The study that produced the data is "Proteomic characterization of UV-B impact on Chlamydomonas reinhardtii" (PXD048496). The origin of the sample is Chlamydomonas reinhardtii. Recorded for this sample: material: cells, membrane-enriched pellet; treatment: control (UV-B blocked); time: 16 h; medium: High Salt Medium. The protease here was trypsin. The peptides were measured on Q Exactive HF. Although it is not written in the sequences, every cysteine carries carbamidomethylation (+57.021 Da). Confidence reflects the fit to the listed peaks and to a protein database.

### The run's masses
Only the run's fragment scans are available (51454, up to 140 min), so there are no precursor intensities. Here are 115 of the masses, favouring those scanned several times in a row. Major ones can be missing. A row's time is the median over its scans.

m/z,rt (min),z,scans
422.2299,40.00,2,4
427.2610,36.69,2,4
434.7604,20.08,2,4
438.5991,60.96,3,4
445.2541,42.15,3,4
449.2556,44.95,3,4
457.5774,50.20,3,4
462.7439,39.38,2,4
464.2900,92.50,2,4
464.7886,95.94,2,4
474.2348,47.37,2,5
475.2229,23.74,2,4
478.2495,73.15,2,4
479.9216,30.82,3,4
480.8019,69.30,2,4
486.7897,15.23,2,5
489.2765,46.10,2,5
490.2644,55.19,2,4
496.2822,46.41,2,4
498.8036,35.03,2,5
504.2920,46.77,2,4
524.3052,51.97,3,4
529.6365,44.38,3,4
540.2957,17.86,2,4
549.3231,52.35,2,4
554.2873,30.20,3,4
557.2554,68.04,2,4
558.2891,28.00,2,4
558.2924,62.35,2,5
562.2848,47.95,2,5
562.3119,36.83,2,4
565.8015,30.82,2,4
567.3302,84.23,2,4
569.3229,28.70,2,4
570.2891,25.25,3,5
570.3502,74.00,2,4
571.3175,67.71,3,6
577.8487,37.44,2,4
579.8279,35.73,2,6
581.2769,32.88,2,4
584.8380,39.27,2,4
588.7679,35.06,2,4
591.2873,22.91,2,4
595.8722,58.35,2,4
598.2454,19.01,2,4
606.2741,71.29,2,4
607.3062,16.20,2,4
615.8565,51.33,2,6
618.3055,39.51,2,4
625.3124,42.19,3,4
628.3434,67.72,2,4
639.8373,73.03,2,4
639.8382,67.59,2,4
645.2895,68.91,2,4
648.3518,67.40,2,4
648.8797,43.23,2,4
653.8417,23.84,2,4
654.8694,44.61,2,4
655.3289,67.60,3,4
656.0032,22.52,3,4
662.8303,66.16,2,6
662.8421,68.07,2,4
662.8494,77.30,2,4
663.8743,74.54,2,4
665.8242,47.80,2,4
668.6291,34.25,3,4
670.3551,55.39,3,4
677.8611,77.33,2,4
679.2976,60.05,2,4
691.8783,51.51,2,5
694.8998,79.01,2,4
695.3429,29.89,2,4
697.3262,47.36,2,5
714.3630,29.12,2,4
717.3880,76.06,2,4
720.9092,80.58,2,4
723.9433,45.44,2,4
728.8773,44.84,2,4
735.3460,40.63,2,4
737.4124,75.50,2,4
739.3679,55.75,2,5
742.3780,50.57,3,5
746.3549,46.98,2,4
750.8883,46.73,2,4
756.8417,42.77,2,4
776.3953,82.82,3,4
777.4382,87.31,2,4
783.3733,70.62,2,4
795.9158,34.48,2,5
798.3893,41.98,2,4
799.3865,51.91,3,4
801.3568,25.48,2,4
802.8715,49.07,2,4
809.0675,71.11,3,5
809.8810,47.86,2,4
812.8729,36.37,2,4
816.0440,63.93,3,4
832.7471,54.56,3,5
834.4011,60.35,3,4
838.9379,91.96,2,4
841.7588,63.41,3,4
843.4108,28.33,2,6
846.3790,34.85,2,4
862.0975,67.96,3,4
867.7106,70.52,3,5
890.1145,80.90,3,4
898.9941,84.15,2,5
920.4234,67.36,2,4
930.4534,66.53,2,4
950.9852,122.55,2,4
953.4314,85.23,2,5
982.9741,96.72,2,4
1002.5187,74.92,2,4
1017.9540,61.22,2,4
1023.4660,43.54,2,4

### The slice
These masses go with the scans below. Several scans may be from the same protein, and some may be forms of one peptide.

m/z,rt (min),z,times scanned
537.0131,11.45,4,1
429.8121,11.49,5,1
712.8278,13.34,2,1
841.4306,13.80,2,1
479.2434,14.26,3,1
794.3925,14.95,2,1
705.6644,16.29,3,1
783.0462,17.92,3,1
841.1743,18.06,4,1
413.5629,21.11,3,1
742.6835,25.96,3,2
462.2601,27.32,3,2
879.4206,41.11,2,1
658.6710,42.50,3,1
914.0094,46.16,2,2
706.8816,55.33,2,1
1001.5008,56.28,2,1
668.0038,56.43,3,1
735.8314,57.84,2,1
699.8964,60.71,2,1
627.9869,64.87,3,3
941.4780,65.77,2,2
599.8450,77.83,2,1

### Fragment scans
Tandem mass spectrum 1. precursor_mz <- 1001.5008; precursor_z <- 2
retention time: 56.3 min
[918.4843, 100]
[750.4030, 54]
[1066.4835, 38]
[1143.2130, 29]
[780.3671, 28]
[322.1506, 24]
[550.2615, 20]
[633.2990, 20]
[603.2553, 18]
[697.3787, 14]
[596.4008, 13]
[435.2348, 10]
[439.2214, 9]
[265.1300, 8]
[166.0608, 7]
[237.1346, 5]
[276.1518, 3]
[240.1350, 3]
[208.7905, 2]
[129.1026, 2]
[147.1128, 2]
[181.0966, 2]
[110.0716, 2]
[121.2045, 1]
Peptide call: [Formyl]-HVGIDTFGASAPAPTLYEK
Estimated probability: 90%
Source protein: transketolase (CHLRE_02g080200v5, A8IAN1)
Peak identities: 918.4843 = y8 | 750.4030 = y6 | 780.3671 = b7-18 | 322.1506 = b3 | 550.2615 = b5 | 633.2990 = b6-18 | 435.2348 = b4 | 439.2214 = y3 | 265.1300 = b2 | 166.0608 = b1 | 237.1346 = a2 | 276.1518 = y2 | 240.1350 = int APA | 129.1026 = y1-18 | 147.1128 = y1 | 110.0716 = Imm-H

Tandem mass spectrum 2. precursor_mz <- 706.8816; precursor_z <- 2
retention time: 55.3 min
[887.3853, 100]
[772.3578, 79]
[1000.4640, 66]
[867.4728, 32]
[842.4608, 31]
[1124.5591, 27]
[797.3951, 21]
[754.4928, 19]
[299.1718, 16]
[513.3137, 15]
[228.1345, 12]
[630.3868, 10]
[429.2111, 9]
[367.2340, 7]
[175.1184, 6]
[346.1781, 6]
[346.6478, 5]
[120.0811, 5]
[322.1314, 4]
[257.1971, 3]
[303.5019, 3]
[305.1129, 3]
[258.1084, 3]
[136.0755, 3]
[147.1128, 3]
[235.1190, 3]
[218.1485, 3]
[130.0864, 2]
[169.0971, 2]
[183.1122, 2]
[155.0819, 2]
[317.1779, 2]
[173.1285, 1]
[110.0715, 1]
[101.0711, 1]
Peptide call: [Formyl]-FGITVNHVVEAAK
Estimated probability: 85%
Source protein: transketolase (CHLRE_02g080200v5, A8IAN1)
Peak identities: 867.4728 = y8 | 1124.5591 = b10 | 797.3951 = b7 | 429.2111 = b4-18 | 346.1781 = b3 | 120.0811 = Imm-F | 147.1128 = y1 | 218.1485 = y2 | 130.0864 = y1-17 | 110.0715 = Imm-H

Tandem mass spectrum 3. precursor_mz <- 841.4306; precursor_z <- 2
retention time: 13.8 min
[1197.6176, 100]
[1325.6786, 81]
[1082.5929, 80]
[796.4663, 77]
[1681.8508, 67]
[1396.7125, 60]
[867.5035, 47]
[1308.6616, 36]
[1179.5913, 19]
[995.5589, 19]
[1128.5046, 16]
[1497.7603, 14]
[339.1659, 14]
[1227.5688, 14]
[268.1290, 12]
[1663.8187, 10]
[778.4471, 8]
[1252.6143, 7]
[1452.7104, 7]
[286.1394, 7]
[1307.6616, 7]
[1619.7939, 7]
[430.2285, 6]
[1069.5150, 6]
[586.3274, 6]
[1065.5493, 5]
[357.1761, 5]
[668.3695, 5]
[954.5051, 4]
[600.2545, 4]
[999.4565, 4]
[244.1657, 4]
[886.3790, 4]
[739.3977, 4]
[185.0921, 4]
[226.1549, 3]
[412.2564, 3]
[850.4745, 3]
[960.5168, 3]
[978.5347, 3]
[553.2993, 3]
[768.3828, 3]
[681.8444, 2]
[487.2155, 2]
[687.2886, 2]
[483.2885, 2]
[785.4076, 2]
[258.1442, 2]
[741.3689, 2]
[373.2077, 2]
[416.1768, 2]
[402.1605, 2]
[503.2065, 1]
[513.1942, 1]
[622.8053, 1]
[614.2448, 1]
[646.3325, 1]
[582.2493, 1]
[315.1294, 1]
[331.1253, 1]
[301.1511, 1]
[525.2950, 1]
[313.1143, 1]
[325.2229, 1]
Peptide call: [Acetyl]-AATAQDSQAPLRGPEK
Estimated probability: 99%
Source protein: Coatomer subunit gamma (CHLRE_06g310750v5, A0A2K3DRN1)
Peak identities: 1197.6176 = y11 | 1325.6786 = y12 | 1082.5929 = y10 | 796.4663 = y7 | 1681.8508 = parent | 1396.7125 = y13 | 867.5035 = y8 | 1308.6616 = y12-17 | 995.5589 = y9 | 1497.7603 = y14 | 339.1659 = b4-18 | 268.1290 = b3-18 | 1252.6143 = b12 | 286.1394 = b3 | 1307.6616 = y12-18 | 430.2285 = y4 | 586.3274 = y5 | 357.1761 = b4 | 600.2545 = b6 | 185.0921 = b2 | 850.4745 = y8-17 | 978.5347 = y9-17 | 687.2886 = b7 | 258.1442 = a3 | 373.2077 = y3 | 416.1768 = int TAQD | 402.1605 = int AQDS | 582.2493 = b6-18 | 315.1294 = int AQD | 331.1253 = int QDS | 301.1511 = int TAQ | 313.1143 = int QDS-18

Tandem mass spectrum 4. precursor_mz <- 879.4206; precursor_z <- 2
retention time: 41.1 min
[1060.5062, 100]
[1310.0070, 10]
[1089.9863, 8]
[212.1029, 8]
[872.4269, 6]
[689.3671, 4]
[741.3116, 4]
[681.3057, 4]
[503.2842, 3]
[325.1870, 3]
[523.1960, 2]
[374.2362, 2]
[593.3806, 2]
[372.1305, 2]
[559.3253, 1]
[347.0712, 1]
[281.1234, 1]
Peptide call: QNMPNIPNCSVEGVAK
Estimated probability: 60%
Source protein: transketolase (CHLRE_02g080200v5, A8IAN1), if the peptide is right
Peak identities: 1060.5062 = y10 | 212.1029 = int PN | 681.3057 = b6-17 | 503.2842 = y5 | 325.1870 = int PNI | 374.2362 = y4 | 372.1305 = int PNC

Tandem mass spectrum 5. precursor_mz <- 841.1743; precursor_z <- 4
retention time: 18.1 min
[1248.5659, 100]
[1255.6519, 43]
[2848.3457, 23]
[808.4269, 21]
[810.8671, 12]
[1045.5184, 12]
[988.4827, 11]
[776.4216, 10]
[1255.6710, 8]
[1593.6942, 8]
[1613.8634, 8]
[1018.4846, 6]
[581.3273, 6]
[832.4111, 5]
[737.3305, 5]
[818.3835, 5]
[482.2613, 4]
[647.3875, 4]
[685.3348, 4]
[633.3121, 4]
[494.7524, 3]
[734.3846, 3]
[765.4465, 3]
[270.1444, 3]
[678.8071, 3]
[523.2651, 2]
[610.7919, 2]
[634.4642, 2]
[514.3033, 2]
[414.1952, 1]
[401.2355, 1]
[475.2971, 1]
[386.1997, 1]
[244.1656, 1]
Peptide call: VSTLIGYGSPNKADSHDVHGAPLGPDETAATRK
Estimated probability: 90%
Source protein: transketolase (CHLRE_02g080200v5, A8IAN1)
Peak identities: 2848.3457 = y28 | 1045.5184 = y10 | 988.4827 = y9 | 776.4216 = y7 | 1255.6710 = y12 | 1018.4846 = b20^2+ | 647.3875 = y6 | 494.7524 = y9^2+ | 270.1444 = b3-18 | 523.2651 = y10^2+ | 401.2355 = b4 | 475.2971 = y4

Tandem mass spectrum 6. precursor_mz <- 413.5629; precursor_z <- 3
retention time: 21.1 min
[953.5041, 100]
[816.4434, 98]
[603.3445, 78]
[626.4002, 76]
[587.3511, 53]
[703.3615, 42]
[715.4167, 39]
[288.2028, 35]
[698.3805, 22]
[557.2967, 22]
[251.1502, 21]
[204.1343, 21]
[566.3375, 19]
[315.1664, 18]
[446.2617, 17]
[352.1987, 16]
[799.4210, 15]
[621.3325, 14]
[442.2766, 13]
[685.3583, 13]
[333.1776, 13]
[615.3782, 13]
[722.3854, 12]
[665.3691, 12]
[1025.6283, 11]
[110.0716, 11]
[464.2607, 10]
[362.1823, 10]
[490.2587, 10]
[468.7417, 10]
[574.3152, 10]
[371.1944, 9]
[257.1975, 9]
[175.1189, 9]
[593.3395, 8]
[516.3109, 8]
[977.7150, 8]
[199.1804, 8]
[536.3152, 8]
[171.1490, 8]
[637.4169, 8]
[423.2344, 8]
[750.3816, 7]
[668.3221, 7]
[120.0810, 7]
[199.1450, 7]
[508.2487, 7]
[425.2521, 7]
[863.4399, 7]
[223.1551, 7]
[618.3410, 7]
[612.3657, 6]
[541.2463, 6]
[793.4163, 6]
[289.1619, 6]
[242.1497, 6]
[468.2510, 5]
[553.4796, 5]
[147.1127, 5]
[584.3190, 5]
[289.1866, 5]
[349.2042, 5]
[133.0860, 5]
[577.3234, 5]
Peptide call: ATLHLEQLEGK
Estimated probability: 99%
Source protein: Coatomer subunit gamma (CHLRE_06g310750v5, A0A2K3DRN1)
Peak identities: 953.5041 = y8 | 816.4434 = y7 | 703.3615 = y6 | 557.2967 = y5-17 | 251.1502 = int LH | 204.1343 = y2 | 315.1664 = y3-18 | 446.2617 = y4 | 352.1987 = int TLH | 799.4210 = y7-17 | 685.3583 = y6-18 | 333.1776 = y3 | 665.3691 = b6 | 110.0716 = Imm-H | 468.7417 = y8-17^2+ | 574.3152 = y5 | 371.1944 = int LEQ | 536.3152 = b5 | 423.2344 = b4 | 508.2487 = int HLEQ | 223.1551 = int LH-28 | 793.4163 = b7 | 242.1497 = int QL | 468.2510 = y8-18^2+ | 147.1127 = y1 | 584.3190 = y10^2+

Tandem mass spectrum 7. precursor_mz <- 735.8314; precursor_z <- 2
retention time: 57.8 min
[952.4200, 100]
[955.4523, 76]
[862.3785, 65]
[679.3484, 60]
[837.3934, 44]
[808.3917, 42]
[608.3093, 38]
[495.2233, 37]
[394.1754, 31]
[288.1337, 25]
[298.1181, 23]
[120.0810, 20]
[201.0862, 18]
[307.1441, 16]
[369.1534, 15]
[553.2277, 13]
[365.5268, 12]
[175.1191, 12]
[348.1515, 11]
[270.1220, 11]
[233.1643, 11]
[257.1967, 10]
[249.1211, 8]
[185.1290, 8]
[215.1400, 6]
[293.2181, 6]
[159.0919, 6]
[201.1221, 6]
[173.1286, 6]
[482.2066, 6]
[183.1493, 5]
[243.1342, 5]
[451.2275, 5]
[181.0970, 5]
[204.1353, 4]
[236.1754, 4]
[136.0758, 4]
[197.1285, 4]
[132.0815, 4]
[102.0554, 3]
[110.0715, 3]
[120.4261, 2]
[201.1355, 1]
Peptide call: EWAEFEALTSCK
Estimated probability: 99%
Source protein: transketolase (CHLRE_02g080200v5, A8IAN1)
Peak identities: 955.4523 = y8 | 679.3484 = y6 | 808.3917 = y7 | 608.3093 = y5 | 495.2233 = y4 | 394.1754 = y3 | 288.1337 = a2 | 298.1181 = b2-18 | 120.0810 = Imm-F | 201.0862 = int AE | 307.1441 = y2 | 369.1534 = b3-18 | 185.1290 = int AL | 215.1400 = int LT | 159.0919 = Imm-W | 197.1285 = int LT-18 | 102.0554 = a1

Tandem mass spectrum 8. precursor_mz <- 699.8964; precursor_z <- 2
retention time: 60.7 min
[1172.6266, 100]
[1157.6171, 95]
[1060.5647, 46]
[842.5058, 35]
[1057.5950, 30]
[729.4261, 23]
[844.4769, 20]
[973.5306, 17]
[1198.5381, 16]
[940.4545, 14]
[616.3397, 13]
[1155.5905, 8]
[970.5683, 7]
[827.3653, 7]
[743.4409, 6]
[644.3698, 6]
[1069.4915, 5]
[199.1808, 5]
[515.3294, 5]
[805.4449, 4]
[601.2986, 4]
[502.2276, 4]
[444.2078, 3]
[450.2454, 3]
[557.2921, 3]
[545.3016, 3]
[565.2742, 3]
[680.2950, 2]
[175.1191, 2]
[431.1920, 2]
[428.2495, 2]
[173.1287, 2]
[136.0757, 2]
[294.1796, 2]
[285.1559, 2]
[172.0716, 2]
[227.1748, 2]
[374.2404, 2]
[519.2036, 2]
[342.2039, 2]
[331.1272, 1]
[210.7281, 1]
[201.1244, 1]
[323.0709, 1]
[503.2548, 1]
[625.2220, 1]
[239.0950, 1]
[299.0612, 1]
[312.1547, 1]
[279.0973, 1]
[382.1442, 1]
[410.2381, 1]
Peptide call: IIDSQLLAQIER
Estimated probability: 90%
Source protein: Coatomer subunit gamma (CHLRE_06g310750v5, A0A2K3DRN1)
Peak identities: 1172.6266 = y10 | 842.5058 = y7 | 1057.5950 = y9 | 729.4261 = y6 | 616.3397 = y5 | 1155.5905 = y10-17 | 970.5683 = y8 | 199.1808 = a2 | 444.2078 = int IDSQ | 557.2921 = b5 | 545.3016 = y4 | 175.1191 = y1 | 227.1748 = b2 | 342.2039 = b3 | 331.1272 = int DSQ
Likely co-fragmented peptide: GALPSETVENLLR [z=2] - 515.3294 = y4 | 644.3698 = y5 | 743.4409 = y6 | 973.5306 = y8 | 1060.5647 = y9 | 1157.6171 = y10

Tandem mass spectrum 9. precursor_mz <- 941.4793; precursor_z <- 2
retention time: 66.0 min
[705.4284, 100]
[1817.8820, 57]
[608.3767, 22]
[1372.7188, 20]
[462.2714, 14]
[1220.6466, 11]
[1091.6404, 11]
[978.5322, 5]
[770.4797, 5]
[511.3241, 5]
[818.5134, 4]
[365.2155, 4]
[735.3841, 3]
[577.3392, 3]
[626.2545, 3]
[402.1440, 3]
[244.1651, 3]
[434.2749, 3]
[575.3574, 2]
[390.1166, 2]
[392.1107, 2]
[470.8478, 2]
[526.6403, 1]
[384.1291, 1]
Peptide call: GCTTLEELCIPPPGLPK
Estimated probability: 99%
Source protein: Pherophorin-C2 protein (Q3HTK5)
Peak identities: 705.4284 = y7 | 608.3767 = y6 | 462.2714 = int PPPGL | 511.3241 = y5 | 818.5134 = y8 | 365.2155 = int PPGL | 402.1440 = b4-18 | 244.1651 = y2

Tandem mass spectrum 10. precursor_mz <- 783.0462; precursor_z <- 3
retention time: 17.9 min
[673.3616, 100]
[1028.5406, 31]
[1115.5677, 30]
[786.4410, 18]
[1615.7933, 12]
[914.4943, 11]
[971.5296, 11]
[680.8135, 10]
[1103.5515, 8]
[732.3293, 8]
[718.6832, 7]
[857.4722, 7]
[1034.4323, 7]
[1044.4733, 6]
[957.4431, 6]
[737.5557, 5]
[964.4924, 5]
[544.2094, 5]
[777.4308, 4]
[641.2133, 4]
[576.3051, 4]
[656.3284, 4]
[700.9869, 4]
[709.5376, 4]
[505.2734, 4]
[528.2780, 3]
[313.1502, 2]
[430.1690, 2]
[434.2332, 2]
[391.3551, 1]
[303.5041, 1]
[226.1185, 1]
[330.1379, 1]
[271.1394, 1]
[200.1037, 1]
Peptide call: AAGSGALGM[Oxidation]PGASSTSGGGALPAASATR
Estimated probability: 99%
Source protein: Coatomer subunit gamma (CHLRE_06g310750v5, A0A2K3DRN1)
Peak identities: 673.3616 = y7 | 1028.5406 = y12 | 1115.5677 = y13 | 786.4410 = y8 | 1615.7933 = y19 | 914.4943 = y10 | 971.5296 = y11 | 732.3293 = b9 | 857.4722 = y9 | 1044.4733 = b13 | 957.4431 = b12 | 576.3051 = y6 | 656.3284 = y7-17 | 505.2734 = y5 | 528.2780 = b7 | 313.1502 = int PGAS | 434.2332 = y4 | 226.1185 = int PGA | 200.1037 = b3

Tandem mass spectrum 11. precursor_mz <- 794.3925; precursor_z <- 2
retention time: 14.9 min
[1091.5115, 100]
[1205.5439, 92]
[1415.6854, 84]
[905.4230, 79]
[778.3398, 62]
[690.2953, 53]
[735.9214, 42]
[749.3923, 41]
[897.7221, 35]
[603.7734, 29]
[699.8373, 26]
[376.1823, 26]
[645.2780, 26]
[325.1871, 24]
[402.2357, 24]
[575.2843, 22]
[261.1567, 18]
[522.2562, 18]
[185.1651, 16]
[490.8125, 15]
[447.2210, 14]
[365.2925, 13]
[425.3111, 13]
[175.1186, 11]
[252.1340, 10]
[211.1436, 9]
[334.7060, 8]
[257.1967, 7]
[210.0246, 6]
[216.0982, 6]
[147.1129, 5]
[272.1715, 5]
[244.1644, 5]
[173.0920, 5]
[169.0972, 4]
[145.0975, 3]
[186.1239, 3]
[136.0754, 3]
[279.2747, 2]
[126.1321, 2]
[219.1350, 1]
Peptide call: ATPLNWSKDQAN[Deamidated]GGK
Estimated probability: 99%
Source protein: Pherophorin-C2 protein (Q3HTK5)
Peak identities: 1091.5115 = y10 | 1205.5439 = y11 | 1415.6854 = y13 | 905.4230 = y9 | 690.2953 = y7 | 699.8373 = y13-17^2+ | 376.1823 = y4 | 325.1871 = int PLN | 575.2843 = y6 | 261.1567 = y3 | 447.2210 = y5 | 252.1340 = b3-18 | 211.1436 = int PL | 147.1129 = y1 | 173.0920 = b2 | 145.0975 = a2 | 186.1239 = y2-18

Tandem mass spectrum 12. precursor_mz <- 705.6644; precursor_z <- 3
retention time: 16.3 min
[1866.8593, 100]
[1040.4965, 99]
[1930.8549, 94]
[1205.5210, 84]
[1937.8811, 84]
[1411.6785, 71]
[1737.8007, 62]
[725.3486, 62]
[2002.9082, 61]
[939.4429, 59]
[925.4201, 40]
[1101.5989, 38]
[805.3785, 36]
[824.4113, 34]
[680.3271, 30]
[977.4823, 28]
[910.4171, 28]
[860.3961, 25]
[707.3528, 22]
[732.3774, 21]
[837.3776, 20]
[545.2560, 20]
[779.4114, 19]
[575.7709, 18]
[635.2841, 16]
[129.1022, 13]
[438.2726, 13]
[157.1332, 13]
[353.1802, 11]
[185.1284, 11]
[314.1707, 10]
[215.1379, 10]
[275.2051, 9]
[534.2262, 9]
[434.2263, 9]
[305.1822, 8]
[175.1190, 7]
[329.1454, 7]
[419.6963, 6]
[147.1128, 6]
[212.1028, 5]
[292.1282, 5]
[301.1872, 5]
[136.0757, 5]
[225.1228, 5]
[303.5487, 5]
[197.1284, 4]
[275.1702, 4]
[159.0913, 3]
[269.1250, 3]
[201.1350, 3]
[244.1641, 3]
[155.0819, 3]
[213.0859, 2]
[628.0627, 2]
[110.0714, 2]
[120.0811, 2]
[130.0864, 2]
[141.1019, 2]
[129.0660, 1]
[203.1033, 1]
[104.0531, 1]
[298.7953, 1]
Peptide call: LAEQAERYDEMVEEM[Oxidation]KK
Estimated probability: 90%
Alternative assignments: LAEQAERYDEM[Oxidation]VEEMKK (prob. 5%)
The site of the modification is ambiguous.
Source protein: 14-3-3-like protein (P52908)
Peak identities under the best match: 1866.8593 = y15-64 | 1930.8549 = y15 | 1937.8811 = y16-64 | 1737.8007 = y14-64 | 805.3785 = y13-64^2+ | 680.3271 = y5 | 837.3776 = y13^2+ | 129.1022 = y1-18 | 157.1332 = a2 | 185.1284 = b2 | 314.1707 = b3 | 275.2051 = y2 | 534.2262 = int EEM[Oxidation]K | 329.1454 = int AEQ | 147.1128 = y1 | 136.0757 = Imm-Y | 130.0864 = y1-17 | 104.0531 = Imm-M

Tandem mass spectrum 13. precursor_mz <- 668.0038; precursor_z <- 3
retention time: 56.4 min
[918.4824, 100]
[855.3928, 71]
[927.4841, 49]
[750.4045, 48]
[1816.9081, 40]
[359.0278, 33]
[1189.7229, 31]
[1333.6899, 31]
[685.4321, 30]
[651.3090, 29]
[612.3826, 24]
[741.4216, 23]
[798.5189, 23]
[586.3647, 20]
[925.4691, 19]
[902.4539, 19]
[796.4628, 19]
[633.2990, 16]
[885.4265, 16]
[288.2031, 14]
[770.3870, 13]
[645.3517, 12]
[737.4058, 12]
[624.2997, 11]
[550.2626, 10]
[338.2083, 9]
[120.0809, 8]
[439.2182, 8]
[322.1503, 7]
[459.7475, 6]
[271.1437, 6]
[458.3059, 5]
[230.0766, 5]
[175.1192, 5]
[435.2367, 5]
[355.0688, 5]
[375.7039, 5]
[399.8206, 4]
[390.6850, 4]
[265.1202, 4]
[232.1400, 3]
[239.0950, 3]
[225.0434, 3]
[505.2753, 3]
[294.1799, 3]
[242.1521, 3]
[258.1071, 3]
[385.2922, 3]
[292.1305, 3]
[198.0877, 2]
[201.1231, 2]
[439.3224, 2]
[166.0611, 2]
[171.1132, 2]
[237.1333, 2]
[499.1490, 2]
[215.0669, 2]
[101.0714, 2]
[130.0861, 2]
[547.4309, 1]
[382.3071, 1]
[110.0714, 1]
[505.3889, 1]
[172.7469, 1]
Same neutral mass as scan 1, at another charge and at about the same time. The peaks in common include that scan's b1, b3, b4, b5, y3, y6 and y8.
Peptide call: [Formyl]-HVGIDTFGASAPAPTLYEK
Estimated probability: 90%
Source protein: transketolase (CHLRE_02g080200v5, A8IAN1)
Peak identities: 918.4824 = y8 | 855.3928 = b8 | 750.4045 = y6 | 1333.6899 = y13-18 | 651.3090 = b6 | 633.2990 = b6-18 | 550.2626 = b5 | 120.0809 = Imm-F | 439.2182 = y3 | 322.1503 = b3 | 459.7475 = y8^2+ | 435.2367 = b4 | 375.7039 = y6^2+ | 390.6850 = b7-18^2+ | 166.0611 = b1 | 171.1132 = int GI | 237.1333 = a2 | 130.0861 = y1-17 | 110.0714 = Imm-H

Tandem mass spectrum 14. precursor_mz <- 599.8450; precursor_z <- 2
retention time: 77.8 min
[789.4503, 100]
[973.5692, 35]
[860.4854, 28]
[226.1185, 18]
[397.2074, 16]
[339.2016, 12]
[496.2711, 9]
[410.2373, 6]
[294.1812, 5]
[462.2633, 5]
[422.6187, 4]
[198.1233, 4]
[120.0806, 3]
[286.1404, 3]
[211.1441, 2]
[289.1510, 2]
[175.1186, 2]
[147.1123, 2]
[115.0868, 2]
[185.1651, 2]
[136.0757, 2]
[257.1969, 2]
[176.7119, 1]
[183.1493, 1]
Peptide call: PQLAPLGEVFK
Estimated probability: 99%
Source protein: Coatomer subunit gamma (CHLRE_06g310750v5, A0A2K3DRN1)
Peak identities: 789.4503 = y7 | 973.5692 = y9 | 860.4854 = y8 | 226.1185 = b2 | 397.2074 = int PLGE | 339.2016 = b3 | 410.2373 = b4 | 294.1812 = y2 | 198.1233 = a2 | 120.0806 = Imm-F | 286.1404 = int GEV | 211.1441 = int PL | 147.1123 = y1 | 183.1493 = int PL-28

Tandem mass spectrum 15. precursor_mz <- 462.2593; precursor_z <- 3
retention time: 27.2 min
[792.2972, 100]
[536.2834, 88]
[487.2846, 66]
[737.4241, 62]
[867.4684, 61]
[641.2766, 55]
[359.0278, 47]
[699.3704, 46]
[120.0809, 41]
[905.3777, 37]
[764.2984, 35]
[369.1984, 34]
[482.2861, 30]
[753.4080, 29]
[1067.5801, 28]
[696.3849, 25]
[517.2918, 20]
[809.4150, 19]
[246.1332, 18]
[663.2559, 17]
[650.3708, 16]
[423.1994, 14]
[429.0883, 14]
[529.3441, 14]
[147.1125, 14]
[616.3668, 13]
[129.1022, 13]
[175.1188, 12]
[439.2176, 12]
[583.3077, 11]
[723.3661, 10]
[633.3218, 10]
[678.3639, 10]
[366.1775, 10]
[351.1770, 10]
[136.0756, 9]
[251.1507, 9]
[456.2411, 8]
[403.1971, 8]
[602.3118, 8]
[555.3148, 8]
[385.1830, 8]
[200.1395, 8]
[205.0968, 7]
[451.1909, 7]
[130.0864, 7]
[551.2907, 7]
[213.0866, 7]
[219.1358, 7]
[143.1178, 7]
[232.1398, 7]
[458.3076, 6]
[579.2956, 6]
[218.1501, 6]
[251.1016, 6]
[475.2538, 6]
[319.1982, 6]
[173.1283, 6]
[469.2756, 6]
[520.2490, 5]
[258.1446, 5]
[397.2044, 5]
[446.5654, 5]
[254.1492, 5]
Relative to scan 2, this peptide measures about 27.99 Da lighter. The peaks in common include that scan's y1, y2 and y8.
Peptide call: FGITVNHVVEAAK
Estimated probability: 95%
Source protein: transketolase (CHLRE_02g080200v5, A8IAN1)
Peak identities: 867.4684 = y8 | 120.0809 = Imm-F | 1067.5801 = y10 | 517.2918 = y5 | 147.1125 = y1 | 616.3668 = y6 | 129.1022 = y1-18 | 200.1395 = y2-18 | 205.0968 = b2 | 130.0864 = y1-17 | 218.1501 = y2 | 475.2538 = y9-17^2+
Likely co-fragmented peptide: IHDLGPLSDYEK [z=3] - 251.1507 = b2 | 366.1775 = b3 | 439.2176 = y3 | 536.2834 = b5 | 641.2766 = y5

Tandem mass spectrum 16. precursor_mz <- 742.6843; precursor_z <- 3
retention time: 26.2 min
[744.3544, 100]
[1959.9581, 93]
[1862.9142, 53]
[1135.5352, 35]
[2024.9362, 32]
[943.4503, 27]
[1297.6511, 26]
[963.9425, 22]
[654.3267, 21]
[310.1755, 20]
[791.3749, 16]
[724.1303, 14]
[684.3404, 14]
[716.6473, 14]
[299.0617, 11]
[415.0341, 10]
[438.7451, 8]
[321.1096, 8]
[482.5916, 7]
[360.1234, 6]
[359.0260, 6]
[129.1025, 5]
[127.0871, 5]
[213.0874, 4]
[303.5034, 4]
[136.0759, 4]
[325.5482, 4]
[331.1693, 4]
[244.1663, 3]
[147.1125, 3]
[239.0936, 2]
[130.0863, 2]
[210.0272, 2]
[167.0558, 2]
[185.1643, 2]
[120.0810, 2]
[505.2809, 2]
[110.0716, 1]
Peptide call: AMPDM[Oxidation]LM[Oxidation]IRPAGGNETAGAYK
Estimated probability: 75%
Alternative assignments: AM[Oxidation]PDM[Oxidation]LMIRPAGGNETAGAYK (prob. 5%); AM[Oxidation]PDMLM[Oxidation]IRPAGGNETAGAYK (prob. 5%)
The site of the modification is ambiguous.
Source protein: transketolase (CHLRE_02g080200v5, A8IAN1)
Peak identities under the best match: 1959.9581 = y19-64 | 1862.9142 = y18-64 | 1135.5352 = y12 | 310.1755 = y2 | 360.1234 = int PDM[Oxidation] | 129.1025 = y1-18 | 136.0759 = Imm-Y | 147.1125 = y1 | 130.0863 = y1-17

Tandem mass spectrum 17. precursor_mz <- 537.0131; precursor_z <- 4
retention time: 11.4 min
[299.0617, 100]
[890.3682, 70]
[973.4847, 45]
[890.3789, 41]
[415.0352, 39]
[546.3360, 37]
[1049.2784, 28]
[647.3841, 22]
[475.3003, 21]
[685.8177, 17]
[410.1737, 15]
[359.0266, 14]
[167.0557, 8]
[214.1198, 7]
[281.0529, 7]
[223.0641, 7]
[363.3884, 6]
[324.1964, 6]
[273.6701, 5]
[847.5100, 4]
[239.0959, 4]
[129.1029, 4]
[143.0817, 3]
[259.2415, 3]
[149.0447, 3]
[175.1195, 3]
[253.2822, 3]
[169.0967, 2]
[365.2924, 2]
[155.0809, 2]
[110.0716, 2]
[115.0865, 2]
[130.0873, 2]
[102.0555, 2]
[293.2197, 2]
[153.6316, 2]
Peptide call: ADSHDVHGAPLGPDETAATRK
Estimated probability: 90%
Source protein: transketolase (CHLRE_02g080200v5, A8IAN1)
Peak identities: 890.3789 = b9 | 546.3360 = y5 | 647.3841 = y6 | 475.3003 = y4 | 410.1737 = b8^2+ | 324.1964 = y6^2+ | 273.6701 = y5^2+ | 129.1029 = y1-18 | 110.0716 = Imm-H | 130.0873 = y1-17 | 102.0555 = Imm-E

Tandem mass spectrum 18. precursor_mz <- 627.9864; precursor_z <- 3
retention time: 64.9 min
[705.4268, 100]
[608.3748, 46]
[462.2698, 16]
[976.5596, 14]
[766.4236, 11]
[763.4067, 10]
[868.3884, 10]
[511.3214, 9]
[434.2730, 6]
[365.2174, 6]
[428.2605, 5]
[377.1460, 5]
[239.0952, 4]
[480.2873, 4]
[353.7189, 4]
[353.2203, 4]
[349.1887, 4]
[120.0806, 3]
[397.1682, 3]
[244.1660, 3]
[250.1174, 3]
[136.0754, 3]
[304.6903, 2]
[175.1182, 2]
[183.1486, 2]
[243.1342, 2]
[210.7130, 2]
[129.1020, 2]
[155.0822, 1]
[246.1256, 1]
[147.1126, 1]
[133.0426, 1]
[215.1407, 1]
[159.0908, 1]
Same neutral mass as scan 9, in a different charge state. The peaks in common include scan 9's y2, y5, y6 and y7.
Peptide call: GCTTLEELCIPPPGLPK
Estimated probability: 90%
Source protein: Pherophorin-C2 protein (Q3HTK5)
Peak identities: 705.4268 = y7 | 608.3748 = y6 | 462.2698 = int PPPGL | 511.3214 = y5 | 365.2174 = int PPGL | 353.2203 = y7^2+ | 349.1887 = int PPPG | 244.1660 = y2 | 304.6903 = y6^2+ | 243.1342 = int LE | 129.1020 = y1-18 | 155.0822 = int PG | 147.1126 = y1 | 133.0426 = Imm-C(cam)

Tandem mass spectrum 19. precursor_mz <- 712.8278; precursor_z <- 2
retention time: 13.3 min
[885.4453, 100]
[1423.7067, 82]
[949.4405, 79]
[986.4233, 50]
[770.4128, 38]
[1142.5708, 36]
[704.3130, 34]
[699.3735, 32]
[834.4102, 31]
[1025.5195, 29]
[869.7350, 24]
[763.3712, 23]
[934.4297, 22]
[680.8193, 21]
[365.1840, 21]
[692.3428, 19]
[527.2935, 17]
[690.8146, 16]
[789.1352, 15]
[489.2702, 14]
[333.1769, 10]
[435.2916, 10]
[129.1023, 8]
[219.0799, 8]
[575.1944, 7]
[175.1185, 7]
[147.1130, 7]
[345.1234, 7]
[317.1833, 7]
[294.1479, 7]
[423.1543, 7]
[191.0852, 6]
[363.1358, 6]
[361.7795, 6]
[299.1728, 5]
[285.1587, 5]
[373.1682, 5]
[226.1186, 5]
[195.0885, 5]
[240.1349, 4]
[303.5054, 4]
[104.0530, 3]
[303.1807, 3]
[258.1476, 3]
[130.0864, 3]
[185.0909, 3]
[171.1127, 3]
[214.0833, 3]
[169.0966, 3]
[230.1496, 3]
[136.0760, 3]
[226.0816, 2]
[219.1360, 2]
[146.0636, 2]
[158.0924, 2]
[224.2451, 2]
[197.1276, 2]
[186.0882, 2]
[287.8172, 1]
Peptide call: MSSGIDAANNVAM[Oxidation]K
Estimated probability: 99%
Source protein: Coatomer subunit gamma (CHLRE_06g310750v5, A0A2K3DRN1)
Peak identities: 885.4453 = y9-64 | 949.4405 = y9 | 770.4128 = y8-64 | 704.3130 = parent-17^2+ | 699.3735 = y7-64 | 834.4102 = y8 | 763.3712 = y7 | 365.1840 = y3 | 692.3428 = y6 | 129.1023 = y1-18 | 219.0799 = b2 | 147.1130 = y1 | 345.1234 = b4-18 | 294.1479 = y2 | 191.0852 = a2 | 363.1358 = b4 | 104.0530 = Imm-M | 130.0864 = y1-17 | 230.1496 = y2-64

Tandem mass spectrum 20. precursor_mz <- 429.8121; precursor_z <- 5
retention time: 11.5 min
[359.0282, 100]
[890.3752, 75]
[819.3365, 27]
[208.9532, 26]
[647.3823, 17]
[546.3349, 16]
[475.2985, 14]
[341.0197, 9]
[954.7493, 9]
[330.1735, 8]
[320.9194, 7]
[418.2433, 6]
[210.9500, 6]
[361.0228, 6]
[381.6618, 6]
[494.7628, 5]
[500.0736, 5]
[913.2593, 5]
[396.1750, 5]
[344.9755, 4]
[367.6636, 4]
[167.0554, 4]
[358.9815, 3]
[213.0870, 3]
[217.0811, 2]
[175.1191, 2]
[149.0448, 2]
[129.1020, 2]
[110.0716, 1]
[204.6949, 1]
Same neutral mass as scan 17, at another charge and at about the same time. Shared peaks include that scan's b9, y4, y5 and y6.
Peptide call: ADSHDVHGAPLGPDETAATRK
Estimated probability: 90%
Source protein: transketolase (CHLRE_02g080200v5, A8IAN1)
Peak identities: 890.3752 = b9 | 819.3365 = b8 | 647.3823 = y6 | 546.3349 = y5 | 475.2985 = y4 | 330.1735 = y9^3+ | 381.6618 = b7^2+ | 213.0870 = int PD | 129.1020 = y1-18 | 110.0716 = Imm-H

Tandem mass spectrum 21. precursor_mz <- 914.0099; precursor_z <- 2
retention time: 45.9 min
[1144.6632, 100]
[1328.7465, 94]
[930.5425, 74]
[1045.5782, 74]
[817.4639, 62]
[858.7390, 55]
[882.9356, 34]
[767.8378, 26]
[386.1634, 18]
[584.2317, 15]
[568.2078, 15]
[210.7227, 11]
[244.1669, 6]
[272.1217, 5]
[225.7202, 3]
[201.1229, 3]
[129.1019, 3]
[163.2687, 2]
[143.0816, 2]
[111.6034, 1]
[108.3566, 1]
Peptide call: AAQDIALVDLPPTHPIR
Estimated probability: 90%
Source protein: 14-3-3-like protein (P52908)
Peak identities: 1144.6632 = y10 | 1328.7465 = y12 | 930.5425 = y8 | 1045.5782 = y9 | 817.4639 = y7 | 386.1634 = b4 | 143.0816 = b2

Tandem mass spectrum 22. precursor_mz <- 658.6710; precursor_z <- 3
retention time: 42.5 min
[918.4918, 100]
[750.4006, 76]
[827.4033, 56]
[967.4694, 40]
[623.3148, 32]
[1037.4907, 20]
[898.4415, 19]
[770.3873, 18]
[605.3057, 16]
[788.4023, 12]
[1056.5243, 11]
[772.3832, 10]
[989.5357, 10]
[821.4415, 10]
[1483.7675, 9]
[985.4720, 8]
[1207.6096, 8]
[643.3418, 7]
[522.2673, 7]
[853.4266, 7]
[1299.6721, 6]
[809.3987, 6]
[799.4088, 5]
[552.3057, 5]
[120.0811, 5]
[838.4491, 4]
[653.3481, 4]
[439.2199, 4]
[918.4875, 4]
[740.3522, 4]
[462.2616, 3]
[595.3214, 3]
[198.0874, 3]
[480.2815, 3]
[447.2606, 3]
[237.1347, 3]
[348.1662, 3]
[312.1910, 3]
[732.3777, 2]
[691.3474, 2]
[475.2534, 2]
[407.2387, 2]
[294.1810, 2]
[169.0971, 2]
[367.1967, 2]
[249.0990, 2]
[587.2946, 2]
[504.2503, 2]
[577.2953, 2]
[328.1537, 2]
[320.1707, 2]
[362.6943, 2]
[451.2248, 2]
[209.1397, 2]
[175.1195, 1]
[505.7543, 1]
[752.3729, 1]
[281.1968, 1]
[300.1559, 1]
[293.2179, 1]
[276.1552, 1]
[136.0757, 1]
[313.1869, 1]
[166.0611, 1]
Relative to scan 1, the neutral mass is about 28.00 Da lighter. Shared peaks include scan 1's y2, y3, y6 and y8. Shifted by that mass: that scan's b2 to 237.1347, b4 to 407.2387, b5 to 522.2673.
Peptide call: HVGIDTFGASAPAPTLYEK
Estimated probability: 99%
Source protein: transketolase (CHLRE_02g080200v5, A8IAN1)
Peak identities: 918.4918 = y8 | 750.4006 = y6 | 827.4033 = b8 | 967.4694 = b10-18 | 623.3148 = b6 | 898.4415 = b9 | 770.3873 = b7 | 605.3057 = b6-18 | 1056.5243 = b11 | 989.5357 = y9 | 821.4415 = y7 | 985.4720 = b10 | 643.3418 = int PAPTLY | 522.2673 = b5 | 809.3987 = b8-18 | 799.4088 = a8 | 552.3057 = y4 | 120.0811 = Imm-F | 653.3481 = y5 | 439.2199 = y3 | 595.3214 = a6 | 480.2815 = int PAPTL | 237.1347 = b2 | 312.1910 = int PTL | 475.2534 = int PTLY | 407.2387 = b4 | 294.1810 = int PTL-18 | 169.0971 = int AP | 367.1967 = y6-17^2+ | 504.2503 = b5-18 | 209.1397 = a2 | 752.3729 = b7-18 | 276.1552 = y2 | 136.0757 = Imm-Y

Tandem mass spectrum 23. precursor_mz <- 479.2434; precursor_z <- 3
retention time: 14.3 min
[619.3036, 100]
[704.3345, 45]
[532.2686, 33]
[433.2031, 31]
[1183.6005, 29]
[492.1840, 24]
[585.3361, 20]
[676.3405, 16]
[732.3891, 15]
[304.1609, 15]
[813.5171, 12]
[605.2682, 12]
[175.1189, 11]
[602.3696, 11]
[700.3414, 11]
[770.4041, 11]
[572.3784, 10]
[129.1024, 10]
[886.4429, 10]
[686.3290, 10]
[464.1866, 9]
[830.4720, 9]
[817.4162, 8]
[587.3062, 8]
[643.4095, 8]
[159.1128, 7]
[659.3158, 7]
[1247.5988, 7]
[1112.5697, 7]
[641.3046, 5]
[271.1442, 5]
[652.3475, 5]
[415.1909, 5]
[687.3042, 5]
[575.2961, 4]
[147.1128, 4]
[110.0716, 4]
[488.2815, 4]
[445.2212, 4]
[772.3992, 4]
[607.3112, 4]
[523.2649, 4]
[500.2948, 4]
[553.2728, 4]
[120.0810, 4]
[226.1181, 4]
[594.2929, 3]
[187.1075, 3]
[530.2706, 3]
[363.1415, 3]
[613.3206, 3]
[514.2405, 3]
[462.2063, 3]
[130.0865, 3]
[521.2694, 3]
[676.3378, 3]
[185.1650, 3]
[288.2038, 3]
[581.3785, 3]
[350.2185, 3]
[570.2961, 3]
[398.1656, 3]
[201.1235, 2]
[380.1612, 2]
Peptide call: LVHD[Dehydrated]QELSVEER
Estimated probability: 85%
Source protein: 14-3-3-like protein (P52908)
Peak identities: 619.3036 = y5 | 704.3345 = b6 | 532.2686 = y4 | 433.2031 = y3 | 492.1840 = int HD[Dehydrated]QE | 676.3405 = a6 | 732.3891 = y6 | 304.1609 = y2 | 175.1189 = y1 | 886.4429 = b8-18 | 686.3290 = b6-18 | 817.4162 = b7 | 159.1128 = int SV-28 | 415.1909 = y3-18 | 687.3042 = b6-17 | 575.2961 = b5 | 110.0716 = Imm-H | 187.1075 = int SV | 363.1415 = int HD[Dehydrated]Q | 462.2063 = int VHD[Dehydrated]Q | 185.1650 = a2 | 350.2185 = b3 | 201.1235 = int LS

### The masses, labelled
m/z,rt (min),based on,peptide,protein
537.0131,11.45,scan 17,ADSHDVHGAPLGPDETAATRK,transketolase (A8IAN1)
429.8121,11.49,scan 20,ADSHDVHGAPLGPDETAATRK,transketolase (A8IAN1)
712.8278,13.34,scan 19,MSSGIDAANNVAM[Oxidation]K,Coatomer subunit gamma (A0A2K3DRN1)
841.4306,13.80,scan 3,[Acetyl]-AATAQDSQAPLRGPEK,Coatomer subunit gamma (A0A2K3DRN1)
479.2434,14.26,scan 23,LVHD[Dehydrated]QELSVEER,14-3-3-like protein (P52908)
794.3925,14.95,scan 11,ATPLNWSKDQAN[Deamidated]GGK,Pherophorin-C2 protein (Q3HTK5)
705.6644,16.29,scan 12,LAEQAERYDEMVEEM[Oxidation]KK (site uncertain),14-3-3-like protein (P52908)
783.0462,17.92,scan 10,AAGSGALGM[Oxidation]PGASSTSGGGALPAASATR,Coatomer subunit gamma (A0A2K3DRN1)
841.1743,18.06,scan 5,VSTLIGYGSPNKADSHDVHGAPLGPDETAATRK,transketolase (A8IAN1)
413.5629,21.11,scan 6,ATLHLEQLEGK,Coatomer subunit gamma (A0A2K3DRN1)
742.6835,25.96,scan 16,AMPDM[Oxidation]LM[Oxidation]IRPAGGNETAGAYK (site uncertain),transketolase (A8IAN1)
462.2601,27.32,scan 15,FGITVNHVVEAAK,transketolase (A8IAN1)
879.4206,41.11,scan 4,QNMPNIPNCSVEGVAK (uncertain),"transketolase (A8IAN1), if the peptide is right"
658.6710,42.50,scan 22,HVGIDTFGASAPAPTLYEK,transketolase (A8IAN1)
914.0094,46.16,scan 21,AAQDIALVDLPPTHPIR,14-3-3-like protein (P52908)
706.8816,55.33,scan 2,[Formyl]-FGITVNHVVEAAK,transketolase (A8IAN1)
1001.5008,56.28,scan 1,[Formyl]-HVGIDTFGASAPAPTLYEK,transketolase (A8IAN1)
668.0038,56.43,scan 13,[Formyl]-HVGIDTFGASAPAPTLYEK,transketolase (A8IAN1)
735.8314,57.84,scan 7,EWAEFEALTSCK,transketolase (A8IAN1)
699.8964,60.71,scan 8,IIDSQLLAQIER,Coatomer subunit gamma (A0A2K3DRN1)
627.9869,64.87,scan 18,GCTTLEELCIPPPGLPK,Pherophorin-C2 protein (Q3HTK5)
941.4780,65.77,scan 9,GCTTLEELCIPPPGLPK,Pherophorin-C2 protein (Q3HTK5)
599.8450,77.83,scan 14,PQLAPLGEVFK,Coatomer subunit gamma (A0A2K3DRN1)

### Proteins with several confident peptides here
- Scans 1, 2, 5, 7, 13, 15, 16, 17, 20 and 22: 6 peptides of transketolase (CHLRE_02g080200v5, A8IAN1). These scans cover residues 297-329, 376-387, 537-557 and 682-713 of its 718 residues. Scan 4 may belong here too.
- Scans 3, 6, 8, 10, 14 and 19: 6 peptides of Coatomer subunit gamma (CHLRE_06g310750v5, A0A2K3DRN1). These scans cover residues 2-17, 143-154, 543-553, 601-628, 643-653 and 865-878 of its 899 residues.
- Scans 9, 11 and 18: 2 peptides of Pherophorin-C2 protein (Q3HTK5). These scans cover residues 151-167 and 796-810 of its 853 residues.
- Scans 12, 21 and 23: 3 peptides of 14-3-3-like protein (P52908). These scans cover residues 14-30, 34-45 and 157-173 of its 259 residues.